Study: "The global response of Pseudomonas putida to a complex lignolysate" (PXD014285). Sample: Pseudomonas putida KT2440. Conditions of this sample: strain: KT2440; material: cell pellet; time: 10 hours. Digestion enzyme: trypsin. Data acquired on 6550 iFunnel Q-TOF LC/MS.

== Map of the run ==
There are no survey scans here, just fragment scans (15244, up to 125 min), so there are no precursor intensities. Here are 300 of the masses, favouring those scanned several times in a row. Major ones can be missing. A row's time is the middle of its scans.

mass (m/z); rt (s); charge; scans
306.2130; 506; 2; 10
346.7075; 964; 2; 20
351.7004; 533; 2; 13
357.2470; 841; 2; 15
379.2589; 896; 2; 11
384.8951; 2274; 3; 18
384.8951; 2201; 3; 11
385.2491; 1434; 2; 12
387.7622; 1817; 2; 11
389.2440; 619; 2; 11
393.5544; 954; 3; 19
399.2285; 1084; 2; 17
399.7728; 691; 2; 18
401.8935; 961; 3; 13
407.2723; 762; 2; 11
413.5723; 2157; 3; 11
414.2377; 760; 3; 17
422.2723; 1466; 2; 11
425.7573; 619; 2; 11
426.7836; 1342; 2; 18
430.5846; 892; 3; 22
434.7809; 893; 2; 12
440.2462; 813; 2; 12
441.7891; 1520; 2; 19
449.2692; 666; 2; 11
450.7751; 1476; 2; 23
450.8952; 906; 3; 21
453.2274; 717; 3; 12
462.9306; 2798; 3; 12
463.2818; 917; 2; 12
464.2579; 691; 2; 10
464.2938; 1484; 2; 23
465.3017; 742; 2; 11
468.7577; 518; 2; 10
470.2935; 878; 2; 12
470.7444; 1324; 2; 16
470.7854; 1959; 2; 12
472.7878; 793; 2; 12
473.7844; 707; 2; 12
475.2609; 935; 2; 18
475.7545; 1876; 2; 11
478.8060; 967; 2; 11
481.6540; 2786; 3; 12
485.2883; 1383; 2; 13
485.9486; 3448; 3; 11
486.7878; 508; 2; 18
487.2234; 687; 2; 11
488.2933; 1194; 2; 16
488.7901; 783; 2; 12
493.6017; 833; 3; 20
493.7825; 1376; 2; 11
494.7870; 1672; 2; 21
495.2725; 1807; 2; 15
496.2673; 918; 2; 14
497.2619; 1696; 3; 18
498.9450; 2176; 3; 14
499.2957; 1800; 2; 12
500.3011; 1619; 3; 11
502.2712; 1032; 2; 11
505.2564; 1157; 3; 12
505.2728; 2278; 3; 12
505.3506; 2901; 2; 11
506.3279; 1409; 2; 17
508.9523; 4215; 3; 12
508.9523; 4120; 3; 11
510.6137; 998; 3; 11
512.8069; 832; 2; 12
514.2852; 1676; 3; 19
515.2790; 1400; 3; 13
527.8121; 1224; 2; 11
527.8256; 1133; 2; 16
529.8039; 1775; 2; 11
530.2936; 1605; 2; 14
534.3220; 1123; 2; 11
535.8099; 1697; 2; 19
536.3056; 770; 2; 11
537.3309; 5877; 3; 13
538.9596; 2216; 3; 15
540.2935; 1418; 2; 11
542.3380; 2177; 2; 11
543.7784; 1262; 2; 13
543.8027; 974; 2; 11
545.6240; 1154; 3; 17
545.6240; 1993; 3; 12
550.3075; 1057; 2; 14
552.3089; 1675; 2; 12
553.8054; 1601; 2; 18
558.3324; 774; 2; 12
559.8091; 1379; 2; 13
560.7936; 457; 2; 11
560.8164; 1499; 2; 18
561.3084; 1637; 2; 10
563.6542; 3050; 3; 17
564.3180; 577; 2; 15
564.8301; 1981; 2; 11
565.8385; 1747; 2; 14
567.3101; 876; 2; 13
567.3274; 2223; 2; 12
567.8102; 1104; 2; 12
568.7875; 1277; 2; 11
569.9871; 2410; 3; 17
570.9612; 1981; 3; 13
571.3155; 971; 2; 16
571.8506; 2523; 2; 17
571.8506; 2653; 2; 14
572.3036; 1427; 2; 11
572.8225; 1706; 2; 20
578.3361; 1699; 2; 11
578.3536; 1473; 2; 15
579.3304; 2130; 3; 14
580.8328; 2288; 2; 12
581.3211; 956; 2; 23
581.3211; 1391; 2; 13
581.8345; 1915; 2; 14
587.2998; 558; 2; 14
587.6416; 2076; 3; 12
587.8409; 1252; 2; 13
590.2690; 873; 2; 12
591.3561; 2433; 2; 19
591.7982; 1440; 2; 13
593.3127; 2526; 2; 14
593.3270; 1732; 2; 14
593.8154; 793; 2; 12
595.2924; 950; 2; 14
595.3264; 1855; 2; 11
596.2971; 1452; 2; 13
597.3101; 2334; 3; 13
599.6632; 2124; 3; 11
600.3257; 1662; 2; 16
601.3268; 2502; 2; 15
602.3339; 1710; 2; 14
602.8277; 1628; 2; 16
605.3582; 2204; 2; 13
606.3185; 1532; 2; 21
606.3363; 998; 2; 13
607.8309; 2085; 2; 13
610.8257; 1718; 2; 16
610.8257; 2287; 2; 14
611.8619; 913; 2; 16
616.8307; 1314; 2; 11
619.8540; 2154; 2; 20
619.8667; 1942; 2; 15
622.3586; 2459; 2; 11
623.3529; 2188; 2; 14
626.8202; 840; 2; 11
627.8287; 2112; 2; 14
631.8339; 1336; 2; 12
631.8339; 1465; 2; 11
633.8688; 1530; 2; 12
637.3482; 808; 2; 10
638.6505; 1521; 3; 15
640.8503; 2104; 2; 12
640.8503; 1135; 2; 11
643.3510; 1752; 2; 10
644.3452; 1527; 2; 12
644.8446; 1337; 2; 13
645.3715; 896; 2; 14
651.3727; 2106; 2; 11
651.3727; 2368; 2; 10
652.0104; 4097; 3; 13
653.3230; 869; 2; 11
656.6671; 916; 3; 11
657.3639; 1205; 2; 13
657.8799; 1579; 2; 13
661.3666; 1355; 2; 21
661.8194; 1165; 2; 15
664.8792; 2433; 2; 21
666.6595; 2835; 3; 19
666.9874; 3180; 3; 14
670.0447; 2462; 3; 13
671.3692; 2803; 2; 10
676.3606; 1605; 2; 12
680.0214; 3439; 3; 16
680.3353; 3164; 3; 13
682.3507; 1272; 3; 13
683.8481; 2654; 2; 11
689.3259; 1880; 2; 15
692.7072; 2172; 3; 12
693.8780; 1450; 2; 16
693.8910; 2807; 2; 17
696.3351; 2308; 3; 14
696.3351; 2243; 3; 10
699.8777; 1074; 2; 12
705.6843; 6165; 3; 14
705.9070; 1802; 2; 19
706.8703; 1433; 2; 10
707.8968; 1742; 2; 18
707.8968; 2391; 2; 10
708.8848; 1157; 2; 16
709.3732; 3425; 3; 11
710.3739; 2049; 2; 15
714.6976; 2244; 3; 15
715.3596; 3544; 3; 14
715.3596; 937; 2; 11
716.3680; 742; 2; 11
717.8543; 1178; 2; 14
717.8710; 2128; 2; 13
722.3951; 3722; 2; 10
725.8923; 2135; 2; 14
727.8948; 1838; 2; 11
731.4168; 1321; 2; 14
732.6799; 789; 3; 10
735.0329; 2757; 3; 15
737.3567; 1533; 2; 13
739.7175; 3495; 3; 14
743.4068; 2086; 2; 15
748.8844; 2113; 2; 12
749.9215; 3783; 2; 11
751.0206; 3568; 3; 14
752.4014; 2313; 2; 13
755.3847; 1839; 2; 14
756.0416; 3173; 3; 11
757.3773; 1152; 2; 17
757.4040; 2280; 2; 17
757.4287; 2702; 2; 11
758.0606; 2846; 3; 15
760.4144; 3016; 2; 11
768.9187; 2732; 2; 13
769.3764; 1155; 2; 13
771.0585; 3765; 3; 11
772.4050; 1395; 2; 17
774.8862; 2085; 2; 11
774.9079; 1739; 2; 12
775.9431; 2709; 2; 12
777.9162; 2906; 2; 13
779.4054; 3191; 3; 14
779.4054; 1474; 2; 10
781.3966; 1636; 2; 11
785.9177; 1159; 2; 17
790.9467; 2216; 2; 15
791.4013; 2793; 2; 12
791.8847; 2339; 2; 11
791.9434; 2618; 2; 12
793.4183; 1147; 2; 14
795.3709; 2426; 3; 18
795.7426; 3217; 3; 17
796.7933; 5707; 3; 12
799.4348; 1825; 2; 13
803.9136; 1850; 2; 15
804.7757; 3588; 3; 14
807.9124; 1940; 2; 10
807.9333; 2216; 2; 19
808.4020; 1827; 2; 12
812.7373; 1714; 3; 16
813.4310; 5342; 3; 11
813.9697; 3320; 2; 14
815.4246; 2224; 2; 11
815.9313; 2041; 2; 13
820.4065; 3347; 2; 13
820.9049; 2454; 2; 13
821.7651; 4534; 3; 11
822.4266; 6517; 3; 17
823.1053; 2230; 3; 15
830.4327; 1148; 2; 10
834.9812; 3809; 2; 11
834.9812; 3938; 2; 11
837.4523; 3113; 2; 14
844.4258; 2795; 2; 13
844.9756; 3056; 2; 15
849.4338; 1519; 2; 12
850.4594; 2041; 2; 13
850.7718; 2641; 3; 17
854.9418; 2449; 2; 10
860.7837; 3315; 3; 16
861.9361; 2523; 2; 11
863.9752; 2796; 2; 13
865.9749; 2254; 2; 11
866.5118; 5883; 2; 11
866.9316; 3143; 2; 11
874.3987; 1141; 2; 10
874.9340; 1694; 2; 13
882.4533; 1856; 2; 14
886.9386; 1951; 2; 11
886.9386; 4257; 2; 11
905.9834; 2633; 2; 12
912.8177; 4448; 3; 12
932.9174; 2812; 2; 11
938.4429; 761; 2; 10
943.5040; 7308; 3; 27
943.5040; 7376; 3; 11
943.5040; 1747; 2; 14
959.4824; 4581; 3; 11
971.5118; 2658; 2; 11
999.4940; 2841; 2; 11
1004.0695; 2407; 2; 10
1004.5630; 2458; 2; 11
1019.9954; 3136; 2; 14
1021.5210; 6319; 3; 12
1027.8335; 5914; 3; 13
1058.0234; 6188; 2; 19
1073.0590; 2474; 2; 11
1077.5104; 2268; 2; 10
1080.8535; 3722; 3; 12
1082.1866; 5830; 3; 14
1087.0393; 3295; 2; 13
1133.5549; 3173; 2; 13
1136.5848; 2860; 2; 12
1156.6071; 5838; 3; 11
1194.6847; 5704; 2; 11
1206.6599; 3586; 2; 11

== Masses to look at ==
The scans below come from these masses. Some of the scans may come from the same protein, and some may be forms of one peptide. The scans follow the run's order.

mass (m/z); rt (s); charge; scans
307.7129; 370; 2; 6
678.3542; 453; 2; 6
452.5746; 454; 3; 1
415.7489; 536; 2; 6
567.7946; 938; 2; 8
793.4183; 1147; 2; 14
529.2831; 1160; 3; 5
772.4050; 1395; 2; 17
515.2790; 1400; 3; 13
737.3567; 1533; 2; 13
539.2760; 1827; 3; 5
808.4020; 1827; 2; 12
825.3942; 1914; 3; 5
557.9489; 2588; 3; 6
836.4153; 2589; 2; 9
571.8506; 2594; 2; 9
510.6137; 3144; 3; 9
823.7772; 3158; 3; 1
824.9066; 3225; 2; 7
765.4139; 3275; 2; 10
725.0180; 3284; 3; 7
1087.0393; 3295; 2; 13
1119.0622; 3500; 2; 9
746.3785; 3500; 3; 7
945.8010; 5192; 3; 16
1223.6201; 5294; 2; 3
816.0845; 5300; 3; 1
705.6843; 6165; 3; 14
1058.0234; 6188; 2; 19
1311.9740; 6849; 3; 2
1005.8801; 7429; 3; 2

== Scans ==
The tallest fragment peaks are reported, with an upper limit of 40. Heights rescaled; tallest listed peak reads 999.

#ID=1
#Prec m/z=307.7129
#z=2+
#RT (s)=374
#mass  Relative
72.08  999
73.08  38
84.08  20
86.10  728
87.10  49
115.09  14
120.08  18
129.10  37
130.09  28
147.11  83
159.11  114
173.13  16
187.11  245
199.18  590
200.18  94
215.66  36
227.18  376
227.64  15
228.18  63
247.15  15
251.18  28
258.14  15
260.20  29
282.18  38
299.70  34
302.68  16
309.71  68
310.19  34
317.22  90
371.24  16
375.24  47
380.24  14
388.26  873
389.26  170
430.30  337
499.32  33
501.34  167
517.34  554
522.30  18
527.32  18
Sequences that fit: not identified

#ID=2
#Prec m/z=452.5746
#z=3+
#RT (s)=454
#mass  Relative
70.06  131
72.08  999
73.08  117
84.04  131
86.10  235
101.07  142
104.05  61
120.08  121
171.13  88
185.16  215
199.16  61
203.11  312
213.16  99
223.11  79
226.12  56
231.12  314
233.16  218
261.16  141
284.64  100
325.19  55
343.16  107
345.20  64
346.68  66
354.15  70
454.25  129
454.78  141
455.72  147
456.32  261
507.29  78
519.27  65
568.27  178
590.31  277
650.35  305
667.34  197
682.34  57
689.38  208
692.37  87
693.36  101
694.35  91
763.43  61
Sequences that fit:
1. VDGAPQVVAEGVSK (90%)
Peak labels: 70.06 = Imm-P, 72.08 = Imm-V, 73.08 = Imm-V iso1, 84.04 = Imm-E-H2O, 101.07 = Imm-Q, 226.12 = internal GAP, 325.19 = internal PQV, 343.16 = b4, 345.20 = y7^2, 507.29 = y10^2, 519.27 = y5, 568.27 = b6, 590.31 = y6, 667.34 = b7, 689.38 = y7

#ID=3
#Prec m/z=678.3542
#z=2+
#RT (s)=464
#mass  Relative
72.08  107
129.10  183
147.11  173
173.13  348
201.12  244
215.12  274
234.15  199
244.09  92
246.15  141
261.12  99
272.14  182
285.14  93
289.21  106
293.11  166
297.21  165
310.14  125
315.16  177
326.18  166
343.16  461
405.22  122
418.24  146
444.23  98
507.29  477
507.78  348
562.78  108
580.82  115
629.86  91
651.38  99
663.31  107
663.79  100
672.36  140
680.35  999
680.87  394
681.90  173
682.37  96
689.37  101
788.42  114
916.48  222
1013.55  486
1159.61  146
The same neutral mass as scan 2, at another charge and at about the same time. The peaks in common include that scan's b4, y7 and y10^2.
Sequences that fit:
1. VDGAPQVVAEGVSK (90%)
Peak labels: 72.08 = Imm-V, 129.10 = y1-H2O, 147.11 = y1, 234.15 = y2, 315.16 = a4, 343.16 = b4, 507.29 = y10^2, 672.36 = y7-NH3, 689.37 = y7, 1013.55 = y10

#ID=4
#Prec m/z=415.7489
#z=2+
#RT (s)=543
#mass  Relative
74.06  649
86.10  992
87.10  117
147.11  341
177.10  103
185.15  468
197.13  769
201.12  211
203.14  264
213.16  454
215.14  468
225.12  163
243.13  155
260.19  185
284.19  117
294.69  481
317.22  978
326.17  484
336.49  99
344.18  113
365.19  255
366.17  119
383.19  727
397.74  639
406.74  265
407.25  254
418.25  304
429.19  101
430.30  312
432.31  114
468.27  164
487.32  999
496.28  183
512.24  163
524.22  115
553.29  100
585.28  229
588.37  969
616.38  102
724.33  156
Sequences that fit:
1. ELTGLGLK (99%)
Peak labels: 74.06 = Imm-T, 86.10 = Imm-L/I, 147.11 = y1, 215.14 = a2, 225.12 = b2-H2O, 243.13 = b2, 260.19 = y2, 284.19 = internal LGL, 294.69 = y6^2, 317.22 = y3, 326.17 = b3-H2O, 344.18 = b3, 383.19 = b4-H2O, 406.74 = precursor-H2O^2, 430.30 = y4, 487.32 = y5, 496.28 = b5-H2O, 553.29 = b6-H2O, 588.37 = y6

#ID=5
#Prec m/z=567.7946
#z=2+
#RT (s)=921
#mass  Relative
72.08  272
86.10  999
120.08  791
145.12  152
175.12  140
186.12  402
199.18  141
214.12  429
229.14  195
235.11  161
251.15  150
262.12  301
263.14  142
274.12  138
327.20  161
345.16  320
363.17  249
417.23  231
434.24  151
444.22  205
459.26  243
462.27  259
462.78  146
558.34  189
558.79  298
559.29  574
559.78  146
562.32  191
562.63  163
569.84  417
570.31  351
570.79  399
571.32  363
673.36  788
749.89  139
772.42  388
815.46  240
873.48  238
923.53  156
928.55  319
Sequences that fit:
1. GGFTVDVNGIR (99%)
Peak labels: 72.08 = Imm-V, 86.10 = Imm-L/I, 120.08 = Imm-F, 175.12 = y1, 186.12 = internal VN-CO, 214.12 = internal VN, 262.12 = b3, 345.16 = b4-H2O, 363.17 = b4, 444.22 = b5-H2O, 459.26 = y4, 558.34 = y5, 558.79 = precursor-H2O^2, 559.29 = precursor-NH3^2, 673.36 = y6, 772.42 = y7, 873.48 = y8

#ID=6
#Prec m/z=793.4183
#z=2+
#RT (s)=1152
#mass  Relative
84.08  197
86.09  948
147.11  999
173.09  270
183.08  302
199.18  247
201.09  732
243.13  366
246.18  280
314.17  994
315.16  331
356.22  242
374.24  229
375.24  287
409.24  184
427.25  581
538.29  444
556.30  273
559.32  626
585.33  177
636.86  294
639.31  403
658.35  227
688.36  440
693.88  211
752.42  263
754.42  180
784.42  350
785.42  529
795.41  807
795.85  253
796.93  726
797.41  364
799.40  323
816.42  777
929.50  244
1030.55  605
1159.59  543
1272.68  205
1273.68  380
Sequences that fit:
1. EALLETLQEGQQVK (99%)
Peak labels: 86.09 = Imm-L/I, 147.11 = y1, 173.09 = a2, 183.08 = b2-H2O, 201.09 = b2, 243.13 = internal LE, 314.17 = b3, 374.24 = y3, 409.24 = b4-H2O, 427.25 = b4, 538.29 = b5-H2O, 556.30 = b5, 559.32 = y5, 688.36 = y6, 752.42 = b7-H2O, 784.42 = precursor-H2O^2, 799.40 = y7-NH3, 816.42 = y7, 929.50 = y8, 1030.55 = y9, 1159.59 = y10, 1272.68 = y11

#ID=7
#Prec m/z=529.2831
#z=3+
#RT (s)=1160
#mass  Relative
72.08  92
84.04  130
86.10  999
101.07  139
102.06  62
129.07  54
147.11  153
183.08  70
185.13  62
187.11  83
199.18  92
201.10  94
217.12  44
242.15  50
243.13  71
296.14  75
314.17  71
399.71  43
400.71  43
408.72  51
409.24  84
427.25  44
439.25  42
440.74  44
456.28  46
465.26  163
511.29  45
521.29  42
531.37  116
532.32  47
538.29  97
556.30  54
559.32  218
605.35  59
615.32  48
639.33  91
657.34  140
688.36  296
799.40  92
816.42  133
Same neutral mass as scan 6, at another charge and at about the same time. The peaks in common include scan 6's b3, b4, b5, y1, y5, y6 and y7.
Sequences that fit:
1. EALLETLQEGQQVK (99%)
Peak labels: 72.08 = Imm-V, 84.04 = Imm-E-H2O, 86.10 = Imm-L/I, 101.07 = Imm-Q, 102.06 = a1, 147.11 = y1, 183.08 = b2-H2O, 185.13 = internal AL, 242.15 = internal LQ, 243.13 = internal LE, 314.17 = b3, 399.71 = y7-H2O^2, 408.72 = y7^2, 409.24 = b4-H2O, 427.25 = b4, 538.29 = b5-H2O, 556.30 = b5, 559.32 = y5, 639.33 = b6-H2O, 657.34 = b6, 688.36 = y6, 799.40 = y7-NH3, 816.42 = y7

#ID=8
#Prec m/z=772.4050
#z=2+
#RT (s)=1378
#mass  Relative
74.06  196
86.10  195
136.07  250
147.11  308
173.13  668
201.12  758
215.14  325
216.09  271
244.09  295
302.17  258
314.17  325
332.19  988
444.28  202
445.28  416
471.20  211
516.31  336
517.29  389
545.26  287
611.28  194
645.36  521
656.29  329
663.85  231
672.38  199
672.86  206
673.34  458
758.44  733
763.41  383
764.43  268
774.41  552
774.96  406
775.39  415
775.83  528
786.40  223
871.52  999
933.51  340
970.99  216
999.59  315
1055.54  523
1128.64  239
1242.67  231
Sequences that fit:
1. SLTNEQIIEAIGQK (90%)
Peak labels: 86.10 = Imm-L/I, 173.13 = a2, 201.12 = b2, 215.14 = internal LT, 302.17 = b3, 314.17 = internal IEA, 332.19 = y3, 445.28 = y4, 516.31 = y5, 545.26 = b5, 645.36 = y6, 656.29 = b6-NH3, 663.85 = y12-NH3^2, 758.44 = y7, 763.41 = precursor-H2O^2, 786.40 = b7, 871.52 = y8, 999.59 = y9, 1128.64 = y10, 1242.67 = y11

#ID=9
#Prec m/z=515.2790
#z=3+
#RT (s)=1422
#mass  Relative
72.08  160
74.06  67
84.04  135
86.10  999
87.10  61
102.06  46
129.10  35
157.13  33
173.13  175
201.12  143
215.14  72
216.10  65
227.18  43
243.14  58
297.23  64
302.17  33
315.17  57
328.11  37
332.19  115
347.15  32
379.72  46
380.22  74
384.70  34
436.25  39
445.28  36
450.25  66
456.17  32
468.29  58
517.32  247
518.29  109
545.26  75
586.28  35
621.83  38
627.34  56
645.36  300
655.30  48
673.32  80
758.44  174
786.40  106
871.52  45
Same neutral mass as scan 8, at another charge. The peaks in common include scan 8's b3, b5, b7, y3, y4, y6, y7 and y8.
Sequences that fit:
1. SLTNEQIIEAIGQK (99%)
Peak labels: 74.06 = Imm-T, 84.04 = Imm-E-H2O, 86.10 = Imm-L/I, 173.13 = a2, 201.12 = b2, 215.14 = internal LT, 227.18 = internal II, 302.17 = b3, 315.17 = y3-NH3, 332.19 = y3, 379.72 = y7^2, 445.28 = y4, 545.26 = b5, 621.83 = y11^2, 627.34 = y6-H2O, 645.36 = y6, 655.30 = b6-H2O, 673.32 = b6, 758.44 = y7, 786.40 = b7, 871.52 = y8

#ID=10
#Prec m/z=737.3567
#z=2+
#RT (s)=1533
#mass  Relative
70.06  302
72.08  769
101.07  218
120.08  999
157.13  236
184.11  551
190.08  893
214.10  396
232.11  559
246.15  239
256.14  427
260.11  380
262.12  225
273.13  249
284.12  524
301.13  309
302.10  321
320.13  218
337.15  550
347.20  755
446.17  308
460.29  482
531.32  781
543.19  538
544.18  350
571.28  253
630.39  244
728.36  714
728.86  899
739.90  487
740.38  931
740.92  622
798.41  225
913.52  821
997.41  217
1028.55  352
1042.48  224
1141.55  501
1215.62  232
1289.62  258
Sequences that fit:
1. QMGEDPWVAITAR (99%)
Peak labels: 70.06 = Imm-P, 72.08 = Imm-V, 101.07 = a1, 232.11 = a2, 246.15 = y2, 260.11 = b2, 302.10 = internal GED, 347.20 = y3, 446.17 = b4, 460.29 = y4, 531.32 = y5, 543.19 = b5-H2O, 544.18 = b5-NH3, 630.39 = y6, 728.36 = precursor-H2O^2, 728.86 = precursor-NH3^2, 913.52 = y8, 997.41 = b9-NH3, 1028.55 = y9

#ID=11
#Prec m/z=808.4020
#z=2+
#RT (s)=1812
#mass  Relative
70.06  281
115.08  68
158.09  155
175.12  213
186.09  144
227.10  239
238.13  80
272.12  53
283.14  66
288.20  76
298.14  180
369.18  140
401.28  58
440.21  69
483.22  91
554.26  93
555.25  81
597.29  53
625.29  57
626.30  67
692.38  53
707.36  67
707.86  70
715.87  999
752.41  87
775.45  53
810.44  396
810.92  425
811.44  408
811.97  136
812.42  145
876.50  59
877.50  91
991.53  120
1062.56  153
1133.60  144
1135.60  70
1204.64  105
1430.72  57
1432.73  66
Sequences that fit:
1. NAPEAAADTTMAALLR (99%)
Peak labels: 70.06 = Imm-P, 158.09 = a2, 175.12 = y1, 186.09 = b2, 227.10 = internal PE, 283.14 = b3, 288.20 = y2, 298.14 = internal APE, 369.18 = internal APEA, 401.28 = y3, 440.21 = internal PEAAA, 483.22 = b5, 554.26 = b6, 625.29 = b7, 707.36 = y14-NH3^2, 707.86 = y14-NH3^2 iso1, 715.87 = y14^2, 775.45 = y7, 876.50 = y8, 991.53 = y9, 1062.56 = y10, 1133.60 = y11, 1204.64 = y12, 1430.72 = y14

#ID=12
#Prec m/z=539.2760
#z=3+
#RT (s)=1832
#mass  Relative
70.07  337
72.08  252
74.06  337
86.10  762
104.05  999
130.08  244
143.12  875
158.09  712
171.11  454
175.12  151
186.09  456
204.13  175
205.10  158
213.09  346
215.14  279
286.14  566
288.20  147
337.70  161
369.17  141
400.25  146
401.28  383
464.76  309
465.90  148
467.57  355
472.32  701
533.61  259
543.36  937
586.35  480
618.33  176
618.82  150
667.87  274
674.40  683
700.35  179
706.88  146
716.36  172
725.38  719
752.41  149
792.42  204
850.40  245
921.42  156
Same neutral mass as scan 11, in a different charge state and at about the same time. Recurring here: that scan's b2, y1 and y2.
Sequences that fit:
1. NAPEAAADTTMAALLR (90%)
Peak labels: 70.07 = Imm-P, 74.06 = Imm-T, 86.10 = Imm-L/I, 104.05 = Imm-M, 158.09 = a2, 175.12 = y1, 186.09 = b2, 288.20 = y2, 337.70 = y6^2, 369.17 = internal APEA, 472.32 = y4, 533.61 = precursor-NH3^3, 543.36 = y5, 674.40 = y6

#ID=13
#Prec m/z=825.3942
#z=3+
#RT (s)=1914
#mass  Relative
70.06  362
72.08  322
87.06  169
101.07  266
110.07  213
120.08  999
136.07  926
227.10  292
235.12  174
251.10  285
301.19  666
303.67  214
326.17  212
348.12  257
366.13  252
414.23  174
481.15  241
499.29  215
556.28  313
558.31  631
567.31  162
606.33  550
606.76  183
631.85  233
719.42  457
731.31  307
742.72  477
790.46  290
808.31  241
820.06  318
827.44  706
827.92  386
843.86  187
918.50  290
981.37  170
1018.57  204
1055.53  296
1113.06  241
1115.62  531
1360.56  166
Sequences that fit: no confident match

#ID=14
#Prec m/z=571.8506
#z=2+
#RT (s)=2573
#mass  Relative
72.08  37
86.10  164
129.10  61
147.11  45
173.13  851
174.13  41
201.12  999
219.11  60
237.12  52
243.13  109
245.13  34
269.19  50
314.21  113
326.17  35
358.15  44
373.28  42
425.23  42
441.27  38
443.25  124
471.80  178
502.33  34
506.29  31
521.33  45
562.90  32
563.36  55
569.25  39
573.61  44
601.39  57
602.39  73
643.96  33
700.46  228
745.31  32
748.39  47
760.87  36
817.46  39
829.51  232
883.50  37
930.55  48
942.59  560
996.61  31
Sequences that fit:
1. TVLEVVELIK (99%)
Peak labels: 72.08 = Imm-V, 86.10 = Imm-L/I, 147.11 = y1, 173.13 = a2, 174.13 = a2 iso1, 201.12 = b2, 243.13 = internal LE, 314.21 = b3, 373.28 = y3, 443.25 = b4, 471.80 = y8^2, 502.33 = y4, 521.33 = y9^2, 601.39 = y5, 700.46 = y6, 829.51 = y7, 883.50 = b8, 942.59 = y8, 996.61 = b9

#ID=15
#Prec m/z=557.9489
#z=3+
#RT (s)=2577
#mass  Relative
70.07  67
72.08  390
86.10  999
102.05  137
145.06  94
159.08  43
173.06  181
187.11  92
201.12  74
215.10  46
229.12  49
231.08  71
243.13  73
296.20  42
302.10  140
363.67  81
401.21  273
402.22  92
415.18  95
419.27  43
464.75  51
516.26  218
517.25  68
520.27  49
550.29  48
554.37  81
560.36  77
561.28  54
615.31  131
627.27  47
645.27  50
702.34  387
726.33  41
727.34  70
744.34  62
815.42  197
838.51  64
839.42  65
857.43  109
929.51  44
Sequences that fit:
1. GDELETVILSVDPER (99%)
Peak labels: 70.07 = Imm-P, 72.08 = Imm-V, 86.10 = Imm-L/I, 102.05 = Imm-E, 145.06 = a2, 173.06 = b2, 187.11 = internal SV, 201.12 = internal TV, 215.10 = internal VD, 243.13 = internal EL, 401.21 = y3, 415.18 = b4, 464.75 = y8^2, 615.31 = y5, 627.27 = b6-H2O, 645.27 = b6, 702.34 = y6, 726.33 = b7-H2O, 744.34 = b7, 815.42 = y7, 839.42 = b8-H2O, 857.43 = b8

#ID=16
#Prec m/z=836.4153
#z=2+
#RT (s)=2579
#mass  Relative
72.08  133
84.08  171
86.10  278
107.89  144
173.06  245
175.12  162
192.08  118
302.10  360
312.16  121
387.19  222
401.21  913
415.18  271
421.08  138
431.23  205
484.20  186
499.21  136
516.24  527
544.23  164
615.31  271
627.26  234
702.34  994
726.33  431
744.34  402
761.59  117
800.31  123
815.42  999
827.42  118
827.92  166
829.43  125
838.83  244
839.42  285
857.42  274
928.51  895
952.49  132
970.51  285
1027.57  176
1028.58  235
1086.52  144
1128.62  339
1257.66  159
Same neutral mass as scan 15, at another charge and at about the same time. Recurring here: that scan's b2, b4, b7, b8, y3, y5, y6 and y7.
Sequences that fit:
1. GDELETVILSVDPER (99%)
Peak labels: 72.08 = Imm-V, 86.10 = Imm-L/I, 173.06 = b2, 175.12 = y1, 302.10 = b3, 312.16 = internal VDP, 387.19 = a4, 401.21 = y3, 415.18 = b4, 499.21 = y4-NH3, 516.24 = y4, 544.23 = b5, 615.31 = y5, 627.26 = b6-H2O, 702.34 = y6, 726.33 = b7-H2O, 744.34 = b7, 815.42 = y7, 827.42 = precursor-H2O^2, 827.92 = precursor-NH3^2, 839.42 = b8-H2O, 857.42 = b8, 928.51 = y8, 952.49 = b9-H2O, 970.51 = b9, 1027.57 = y9, 1128.62 = y10, 1257.66 = y11

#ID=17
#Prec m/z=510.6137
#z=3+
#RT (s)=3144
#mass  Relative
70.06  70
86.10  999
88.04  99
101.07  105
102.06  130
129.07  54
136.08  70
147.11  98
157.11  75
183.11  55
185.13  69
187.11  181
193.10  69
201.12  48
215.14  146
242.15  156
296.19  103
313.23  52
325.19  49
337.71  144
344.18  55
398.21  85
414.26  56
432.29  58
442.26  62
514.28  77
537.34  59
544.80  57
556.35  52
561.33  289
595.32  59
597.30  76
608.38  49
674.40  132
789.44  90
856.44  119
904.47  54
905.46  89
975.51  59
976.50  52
Sequences that fit:
1. GAIVTLADDIEATLK (95%)
2. GAVITLADDIEATLK (5%)
More than one peptide fits the precursor and some of the fragments.
Peak labels for the first candidate: 86.10 = Imm-L/I, 129.07 = b2, 147.11 = y1, 215.14 = internal TL, 242.15 = b3, 337.71 = y6^2, 414.26 = y4-H2O, 432.29 = y4, 442.26 = b5, 537.34 = b6-H2O, 544.80 = y10^2, 561.33 = y5, 595.32 = y11^2, 608.38 = b7-H2O, 674.40 = y6, 789.44 = y7, 856.44 = b9, 904.47 = y8, 975.51 = y9

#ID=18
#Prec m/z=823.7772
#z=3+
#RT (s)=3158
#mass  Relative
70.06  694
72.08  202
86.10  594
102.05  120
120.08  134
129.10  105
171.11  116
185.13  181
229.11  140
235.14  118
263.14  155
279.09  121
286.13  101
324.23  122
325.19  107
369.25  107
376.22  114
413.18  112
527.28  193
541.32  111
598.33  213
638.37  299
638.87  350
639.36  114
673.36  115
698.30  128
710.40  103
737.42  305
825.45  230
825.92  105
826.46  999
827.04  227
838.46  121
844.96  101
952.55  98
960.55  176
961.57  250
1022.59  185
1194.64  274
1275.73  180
Sequences that fit:
1. LAALKPGMPWEPGVALTPLPEPGK (90%)
Peak labels: 70.06 = Imm-P, 72.08 = Imm-V, 86.10 = Imm-L/I, 102.05 = Imm-E, 185.13 = b2, 369.25 = b4, 527.28 = y5, 638.37 = y13^2, 638.87 = y13^2 iso1, 698.30 = internal PGMPWE, 737.42 = y7, 838.46 = y8, 1022.59 = y10, 1194.64 = b11, 1275.73 = y13

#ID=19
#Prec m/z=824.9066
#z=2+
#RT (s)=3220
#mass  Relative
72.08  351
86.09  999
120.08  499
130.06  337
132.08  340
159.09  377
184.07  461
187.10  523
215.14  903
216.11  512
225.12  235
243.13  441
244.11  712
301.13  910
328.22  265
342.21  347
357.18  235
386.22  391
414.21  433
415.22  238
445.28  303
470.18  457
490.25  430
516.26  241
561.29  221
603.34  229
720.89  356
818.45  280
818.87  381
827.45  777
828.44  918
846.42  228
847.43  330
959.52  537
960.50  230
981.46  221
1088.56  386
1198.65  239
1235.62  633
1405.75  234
Sequences that fit:
1. GWGLFEIQDIDLDK (99%)
Peak labels: 86.09 = Imm-L/I, 120.08 = Imm-F, 159.09 = Imm-W, 216.11 = a2, 244.11 = b2, 301.13 = b3, 357.18 = internal IQD, 386.22 = a4, 414.21 = b4, 490.25 = y4, 561.29 = b5, 603.34 = y5, 846.42 = y7, 959.52 = y8, 1088.56 = y9, 1235.62 = y10

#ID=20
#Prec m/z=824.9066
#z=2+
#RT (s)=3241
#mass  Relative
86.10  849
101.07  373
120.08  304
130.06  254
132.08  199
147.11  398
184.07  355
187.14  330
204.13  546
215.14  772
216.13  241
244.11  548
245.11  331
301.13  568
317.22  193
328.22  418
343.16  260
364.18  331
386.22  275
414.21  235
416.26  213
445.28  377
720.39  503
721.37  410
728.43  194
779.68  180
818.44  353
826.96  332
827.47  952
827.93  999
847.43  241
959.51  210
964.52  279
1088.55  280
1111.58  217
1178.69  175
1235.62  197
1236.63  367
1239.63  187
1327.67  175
Same precursor as scan 19 and at about the same time. Shared peaks include scan 19's b2, b3, b4, y8, y9 and y10.
Sequences that fit:
1. GWGLFEIQDIDLDK (90%)
Peak labels: 86.10 = Imm-L/I, 101.07 = Imm-Q, 120.08 = Imm-F, 147.11 = y1, 244.11 = b2, 245.11 = y2-NH3, 301.13 = b3, 386.22 = a4, 414.21 = b4, 959.51 = y8, 1088.55 = y9, 1235.62 = y10

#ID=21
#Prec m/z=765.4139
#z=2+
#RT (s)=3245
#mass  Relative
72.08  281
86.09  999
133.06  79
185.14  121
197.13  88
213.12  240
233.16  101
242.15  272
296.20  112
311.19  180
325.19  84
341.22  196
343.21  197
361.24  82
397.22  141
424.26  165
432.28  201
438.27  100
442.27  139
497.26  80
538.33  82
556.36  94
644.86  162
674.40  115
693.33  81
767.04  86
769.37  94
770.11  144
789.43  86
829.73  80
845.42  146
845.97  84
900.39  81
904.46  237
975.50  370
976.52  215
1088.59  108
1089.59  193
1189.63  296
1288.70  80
The same neutral mass as scan 17, at another charge, but 2 min later. Shared peaks include that scan's b3, b5, y4, y6, y7, y8 and y9.
Sequences that fit:
1. GAIVTLADDIEATLK (90%)
Peak labels: 72.08 = Imm-V, 86.09 = Imm-L/I, 242.15 = b3, 341.22 = b4, 361.24 = y3, 424.26 = b5-H2O, 432.28 = y4, 442.27 = b5, 644.86 = y12^2, 674.40 = y6, 789.43 = y7, 904.46 = y8, 975.50 = y9, 1088.59 = y10, 1189.63 = y11, 1288.70 = y12

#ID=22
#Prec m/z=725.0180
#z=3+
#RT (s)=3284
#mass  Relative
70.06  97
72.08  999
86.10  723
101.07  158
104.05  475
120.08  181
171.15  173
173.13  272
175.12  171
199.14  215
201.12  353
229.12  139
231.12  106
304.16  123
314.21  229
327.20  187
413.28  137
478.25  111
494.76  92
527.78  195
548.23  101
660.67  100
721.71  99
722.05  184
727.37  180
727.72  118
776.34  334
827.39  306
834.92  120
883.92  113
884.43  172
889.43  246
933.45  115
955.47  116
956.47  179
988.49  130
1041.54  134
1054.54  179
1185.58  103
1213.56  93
Sequences that fit:
1. VVQVGDEVEVMVLDIDEER (99%)
Peak labels: 72.08 = Imm-V, 86.10 = Imm-L/I, 101.07 = Imm-Q, 104.05 = Imm-M, 171.15 = a2, 175.12 = y1, 199.14 = b2, 201.12 = internal EV-CO, 229.12 = internal EV, 231.12 = internal VM, 304.16 = y2, 327.20 = b3, 494.76 = y8^2, 548.23 = y4, 727.37 = b7, 776.34 = y6, 889.43 = y7, 955.47 = b9, 988.49 = y8, 1054.54 = b10, 1185.58 = b11

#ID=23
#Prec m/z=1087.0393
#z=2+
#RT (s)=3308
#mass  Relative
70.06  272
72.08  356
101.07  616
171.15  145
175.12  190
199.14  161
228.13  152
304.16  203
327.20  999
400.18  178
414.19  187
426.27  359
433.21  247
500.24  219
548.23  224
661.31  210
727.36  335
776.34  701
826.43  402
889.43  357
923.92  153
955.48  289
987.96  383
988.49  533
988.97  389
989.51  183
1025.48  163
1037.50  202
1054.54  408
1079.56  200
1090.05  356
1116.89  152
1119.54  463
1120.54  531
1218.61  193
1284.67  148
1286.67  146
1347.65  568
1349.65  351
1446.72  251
Same neutral mass as scan 22, in a different charge state and at about the same time. Shared peaks include that scan's b9, b10, y1, y2, y4, y6, y7 and y8.
Sequences that fit:
1. VVQVGDEVEVMVLDIDEER (90%)
Peak labels: 72.08 = Imm-V, 101.07 = Imm-Q, 171.15 = a2, 175.12 = y1, 199.14 = b2, 228.13 = internal VQ, 304.16 = y2, 327.20 = b3, 426.27 = b4, 433.21 = y3, 548.23 = y4, 661.31 = y5, 727.36 = b7, 776.34 = y6, 826.43 = b8, 889.43 = y7, 955.48 = b9, 987.96 = y17^2, 988.49 = y8, 1037.50 = y18^2, 1054.54 = b10, 1119.54 = y9, 1120.54 = y9 iso1, 1218.61 = y10, 1284.67 = b12, 1347.65 = y11, 1446.72 = y12

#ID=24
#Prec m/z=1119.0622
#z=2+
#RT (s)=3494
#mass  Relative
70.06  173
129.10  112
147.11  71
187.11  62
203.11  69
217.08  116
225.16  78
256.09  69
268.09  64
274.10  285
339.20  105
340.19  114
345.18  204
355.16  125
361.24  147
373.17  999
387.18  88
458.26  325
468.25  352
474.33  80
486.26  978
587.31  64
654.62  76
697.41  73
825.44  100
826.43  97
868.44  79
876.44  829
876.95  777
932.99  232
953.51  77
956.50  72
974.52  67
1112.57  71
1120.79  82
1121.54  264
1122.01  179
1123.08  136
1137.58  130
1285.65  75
Sequences that fit:
1. SEGVIPLEQFYNEAGELTIK (99%)
Peak labels: 70.06 = Imm-P, 129.10 = y1-H2O, 217.08 = b2, 256.09 = b3-H2O, 274.10 = b3, 345.18 = a4, 355.16 = b4-H2O, 361.24 = y3, 373.17 = b4, 458.26 = a5, 468.25 = b5-H2O, 474.33 = y4, 486.26 = b5, 825.44 = b8, 876.44 = y15^2, 932.99 = y16^2, 953.51 = b9, 956.50 = y9-H2O, 974.52 = y9, 1137.58 = y10

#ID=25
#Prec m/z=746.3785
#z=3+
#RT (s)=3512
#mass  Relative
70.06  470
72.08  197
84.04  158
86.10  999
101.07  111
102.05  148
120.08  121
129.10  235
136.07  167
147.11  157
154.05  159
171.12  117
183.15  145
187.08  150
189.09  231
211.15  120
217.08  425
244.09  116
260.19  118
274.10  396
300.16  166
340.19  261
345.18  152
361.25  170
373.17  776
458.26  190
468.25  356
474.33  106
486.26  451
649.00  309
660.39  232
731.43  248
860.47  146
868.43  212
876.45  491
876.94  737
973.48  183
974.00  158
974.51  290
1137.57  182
Same neutral mass as scan 24, in a different charge state and at about the same time. Recurring here: scan 24's b3, b4, b5, y3, y4, y9, y10 and y15^2.
Sequences that fit:
1. SEGVIPLEQFYNEAGELTIK (99%)
Peak labels: 70.06 = Imm-P, 72.08 = Imm-V, 84.04 = Imm-E-H2O, 86.10 = Imm-L/I, 101.07 = Imm-Q, 120.08 = Imm-F, 129.10 = y1-H2O, 136.07 = Imm-Y, 147.11 = y1, 189.09 = a2, 217.08 = b2, 244.09 = internal NE, 260.19 = y2, 274.10 = b3, 300.16 = internal GEL, 340.19 = internal PLE, 345.18 = a4, 361.25 = y3, 373.17 = b4, 458.26 = a5, 468.25 = b5-H2O, 474.33 = y4, 486.26 = b5, 660.39 = y6, 731.43 = y7, 860.47 = y8, 876.45 = y15^2, 974.00 = y17-NH3^2, 974.51 = y9, 1137.57 = y10

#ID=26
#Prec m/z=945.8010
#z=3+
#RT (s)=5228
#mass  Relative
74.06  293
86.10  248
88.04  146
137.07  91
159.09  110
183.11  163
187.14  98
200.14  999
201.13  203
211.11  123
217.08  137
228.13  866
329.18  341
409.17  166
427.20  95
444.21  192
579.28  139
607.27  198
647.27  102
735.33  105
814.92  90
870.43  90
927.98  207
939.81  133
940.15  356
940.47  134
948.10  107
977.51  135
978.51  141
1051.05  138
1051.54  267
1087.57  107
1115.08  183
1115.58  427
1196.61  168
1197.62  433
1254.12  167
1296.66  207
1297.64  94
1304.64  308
Sequences that fit:
1. NLTDYGAFVDLGGIDGLLHITDMAWK (90%)
Peak labels: 74.06 = y1^2, 86.10 = Imm-L/I, 159.09 = Imm-W, 200.14 = a2, 211.11 = b2-NH3, 217.08 = internal TD, 228.13 = b2, 329.18 = b3, 444.21 = b4, 579.28 = a5, 607.27 = b5, 647.27 = b6-NH3, 735.33 = b7, 927.98 = y17^2, 939.81 = precursor-H2O^3, 940.15 = precursor-H2O^3 iso1, 977.51 = y18^2, 1051.05 = y19^2, 1051.54 = y19^2 iso1, 1115.08 = y21^2, 1115.58 = y21^2 iso1, 1196.61 = y22^2, 1254.12 = y23^2, 1304.64 = y24^2

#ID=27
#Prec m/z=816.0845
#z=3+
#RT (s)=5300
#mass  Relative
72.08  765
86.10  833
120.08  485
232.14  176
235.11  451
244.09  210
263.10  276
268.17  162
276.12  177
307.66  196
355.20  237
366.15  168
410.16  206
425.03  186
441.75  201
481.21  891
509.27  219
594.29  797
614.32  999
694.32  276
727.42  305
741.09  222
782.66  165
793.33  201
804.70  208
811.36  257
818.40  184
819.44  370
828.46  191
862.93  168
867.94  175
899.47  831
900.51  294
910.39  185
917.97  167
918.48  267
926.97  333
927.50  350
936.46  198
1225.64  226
Sequences that fit:
1. DFFALPEAVIEESVATLPGLDGR (90%)
Peak labels: 72.08 = Imm-V, 86.10 = Imm-L/I, 120.08 = Imm-F, 232.14 = y2, 235.11 = a2, 263.10 = b2, 307.66 = y6^2, 355.20 = y7-H2O^2, 410.16 = b3, 481.21 = b4, 594.29 = b5, 614.32 = y6, 727.42 = y7, 828.46 = y8, 917.97 = y18-H2O^2, 918.48 = y18-NH3^2, 926.97 = y18^2

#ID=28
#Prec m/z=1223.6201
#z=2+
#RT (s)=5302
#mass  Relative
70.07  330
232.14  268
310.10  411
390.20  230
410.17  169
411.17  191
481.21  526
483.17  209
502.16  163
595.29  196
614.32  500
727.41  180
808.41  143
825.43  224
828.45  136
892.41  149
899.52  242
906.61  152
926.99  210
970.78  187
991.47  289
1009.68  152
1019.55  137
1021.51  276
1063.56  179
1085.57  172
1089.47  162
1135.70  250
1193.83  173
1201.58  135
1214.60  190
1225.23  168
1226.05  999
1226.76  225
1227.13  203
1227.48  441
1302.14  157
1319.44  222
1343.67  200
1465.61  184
The same neutral mass as scan 27, at another charge and at about the same time. Recurring here: that scan's b3, b4, y2, y6, y7 and y8.
Sequences that fit:
1. DFFALPEAVIEESVATLPGLDGR (90%)
Peak labels: 70.07 = Imm-P, 232.14 = y2, 410.17 = b3, 481.21 = b4, 614.32 = y6, 727.41 = y7, 828.45 = y8, 1085.57 = b10-H2O, 1343.67 = y13

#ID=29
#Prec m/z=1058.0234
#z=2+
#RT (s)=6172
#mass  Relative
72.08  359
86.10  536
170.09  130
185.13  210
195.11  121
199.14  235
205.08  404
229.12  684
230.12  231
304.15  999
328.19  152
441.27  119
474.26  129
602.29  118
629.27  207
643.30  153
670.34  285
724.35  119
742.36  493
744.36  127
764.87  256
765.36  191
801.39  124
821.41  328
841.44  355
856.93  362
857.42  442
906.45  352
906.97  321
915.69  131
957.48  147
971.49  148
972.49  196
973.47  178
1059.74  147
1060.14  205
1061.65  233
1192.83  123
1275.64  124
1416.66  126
Sequences that fit:
1. VDGEDLLVMAENEILAVVEG (90%)
Peak labels: 72.08 = Imm-V, 86.10 = Imm-L/I, 205.08 = y2, 304.15 = y3, 328.19 = internal VVE, 441.27 = internal DLLV, 474.26 = y5, 629.27 = b6, 724.35 = b7-H2O, 742.36 = b7, 841.44 = b8, 972.49 = b9

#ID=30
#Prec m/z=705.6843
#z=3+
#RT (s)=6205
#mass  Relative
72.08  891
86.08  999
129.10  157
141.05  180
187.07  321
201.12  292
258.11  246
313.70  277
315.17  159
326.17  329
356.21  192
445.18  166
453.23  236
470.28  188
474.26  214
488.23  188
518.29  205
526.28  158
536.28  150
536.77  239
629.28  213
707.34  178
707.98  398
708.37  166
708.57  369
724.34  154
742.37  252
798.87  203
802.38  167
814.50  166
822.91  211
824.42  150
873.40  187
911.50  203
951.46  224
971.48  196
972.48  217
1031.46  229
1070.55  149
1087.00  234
The same neutral mass as scan 29, in a different charge state. Shared peaks include scan 29's b6, b7, b9 and y5.
Sequences that fit:
1. VDGEDLLVMAENEILAVVEG (60%)
Peak labels: 72.08 = Imm-V, 187.07 = y2-H2O, 474.26 = y5, 629.28 = b6, 724.34 = b7-H2O, 742.37 = b7, 972.48 = b9

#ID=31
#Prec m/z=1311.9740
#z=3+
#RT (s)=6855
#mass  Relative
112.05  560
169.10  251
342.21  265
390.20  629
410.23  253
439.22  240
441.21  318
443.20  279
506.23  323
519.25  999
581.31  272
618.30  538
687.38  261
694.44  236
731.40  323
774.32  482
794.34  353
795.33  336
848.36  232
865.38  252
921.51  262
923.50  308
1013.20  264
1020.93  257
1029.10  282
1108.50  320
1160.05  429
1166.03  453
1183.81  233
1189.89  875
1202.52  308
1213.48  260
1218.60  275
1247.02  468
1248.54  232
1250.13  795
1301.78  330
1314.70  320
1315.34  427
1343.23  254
Sequences that fit:
1. AMEETFGVTAAVAAAGPAAAAAVVEEQTEFNVVLVEAGDK (60%)
Peak labels: 390.20 = y4, 519.25 = y5, 618.30 = y6, 731.40 = y7, 865.38 = b8, 1108.50 = b11

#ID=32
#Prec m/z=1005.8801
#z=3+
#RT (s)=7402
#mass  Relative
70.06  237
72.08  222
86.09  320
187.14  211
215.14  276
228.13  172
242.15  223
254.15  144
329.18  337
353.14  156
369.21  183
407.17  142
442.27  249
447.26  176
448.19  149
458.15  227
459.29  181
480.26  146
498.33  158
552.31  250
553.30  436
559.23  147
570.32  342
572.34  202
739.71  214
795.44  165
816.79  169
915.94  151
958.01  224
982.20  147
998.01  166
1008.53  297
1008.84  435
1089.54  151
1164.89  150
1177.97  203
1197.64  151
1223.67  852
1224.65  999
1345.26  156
Sequences that fit:
1. TLNLQPGAIITGIVVDIDGDWVTVHAGLK (60%)
Peak labels: 70.06 = Imm-P, 72.08 = Imm-V, 86.09 = Imm-L/I, 215.14 = b2, 228.13 = internal LN, 242.15 = internal LQ, 329.18 = b3, 442.27 = b4, 552.31 = b5-H2O, 553.30 = b5-NH3, 570.32 = b5, 795.44 = b8, 1223.67 = y24^2

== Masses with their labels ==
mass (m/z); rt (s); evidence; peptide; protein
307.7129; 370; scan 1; not assigned; -
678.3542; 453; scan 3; VDGAPQVVAEGVSK; rplL
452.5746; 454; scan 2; VDGAPQVVAEGVSK; rplL
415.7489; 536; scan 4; ELTGLGLK; rplL
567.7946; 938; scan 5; GGFTVDVNGIR; rpsA
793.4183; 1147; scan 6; EALLETLQEGQQVK; rpsA
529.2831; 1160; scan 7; EALLETLQEGQQVK; rpsA
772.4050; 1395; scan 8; SLTNEQIIEAIGQK; rplL
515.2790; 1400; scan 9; SLTNEQIIEAIGQK; rplL
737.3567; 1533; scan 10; QMGEDPWVAITAR; rpsA
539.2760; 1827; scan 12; NAPEAAADTTMAALLR; rpsA
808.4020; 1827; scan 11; NAPEAAADTTMAALLR; rpsA
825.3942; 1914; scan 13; not assigned; -
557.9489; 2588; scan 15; GDELETVILSVDPER; rpsA
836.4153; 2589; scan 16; GDELETVILSVDPER; rpsA
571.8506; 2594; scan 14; TVLEVVELIK; rplL
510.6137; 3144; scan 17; GAIVTLADDIEATLK; rpsA
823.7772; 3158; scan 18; LAALKPGMPWEPGVALTPLPEPGK; Glyceraldehyde-3-phosphate dehydrogenase (Q88HB7)
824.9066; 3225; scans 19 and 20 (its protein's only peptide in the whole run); GWGLFEIQDIDLDK; 4-vinyl reductase 4VR domain-containing protein (Q88R25) (rests on one peptide)
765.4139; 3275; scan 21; GAIVTLADDIEATLK; rpsA
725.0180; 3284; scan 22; VVQVGDEVEVMVLDIDEER; rpsA
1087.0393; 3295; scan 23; VVQVGDEVEVMVLDIDEER; rpsA
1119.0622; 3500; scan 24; SEGVIPLEQFYNEAGELTIK; rpsA
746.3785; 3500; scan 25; SEGVIPLEQFYNEAGELTIK; rpsA
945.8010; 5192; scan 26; NLTDYGAFVDLGGIDGLLHITDMAWK; rpsA
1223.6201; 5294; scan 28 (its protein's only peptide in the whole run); DFFALPEAVIEESVATLPGLDGR; trpS (rests on one peptide)
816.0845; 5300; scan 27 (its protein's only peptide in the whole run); DFFALPEAVIEESVATLPGLDGR; trpS (rests on one peptide)
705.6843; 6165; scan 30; VDGEDLLVMAENEILAVVEG (uncertain); groES, if the peptide is right
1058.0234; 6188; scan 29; VDGEDLLVMAENEILAVVEG; groES
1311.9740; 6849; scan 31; AMEETFGVTAAVAAAGPAAAAAVVEEQTEFNVVLVEAGDK (uncertain); rplL, if the peptide is right
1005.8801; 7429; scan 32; TLNLQPGAIITGIVVDIDGDWVTVHAGLK (uncertain); rpsA, if the peptide is right

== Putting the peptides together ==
- Scans 2, 3, 4, 8, 9 and 14: 4 peptides of Large ribosomal subunit protein bL12 (rplL, P0A157). These scans cover residues 2-25, 75-82 and 88-101 of its 121 residues. Scan 31 may belong here too.
- Scans 5, 6, 7, 10, 11, 12, 15, 16, 17, 21, 22, 23, 24, 25 and 26: 9 peptides of 30S ribosomal protein S1 (rpsA, Q88M03). These scans cover residues 62-81, 136-146, 201-214, 219-244, 279-291, 339-357, 430-444, 483-497 and 554-569 of its 576 residues. Scan 32 may belong here too.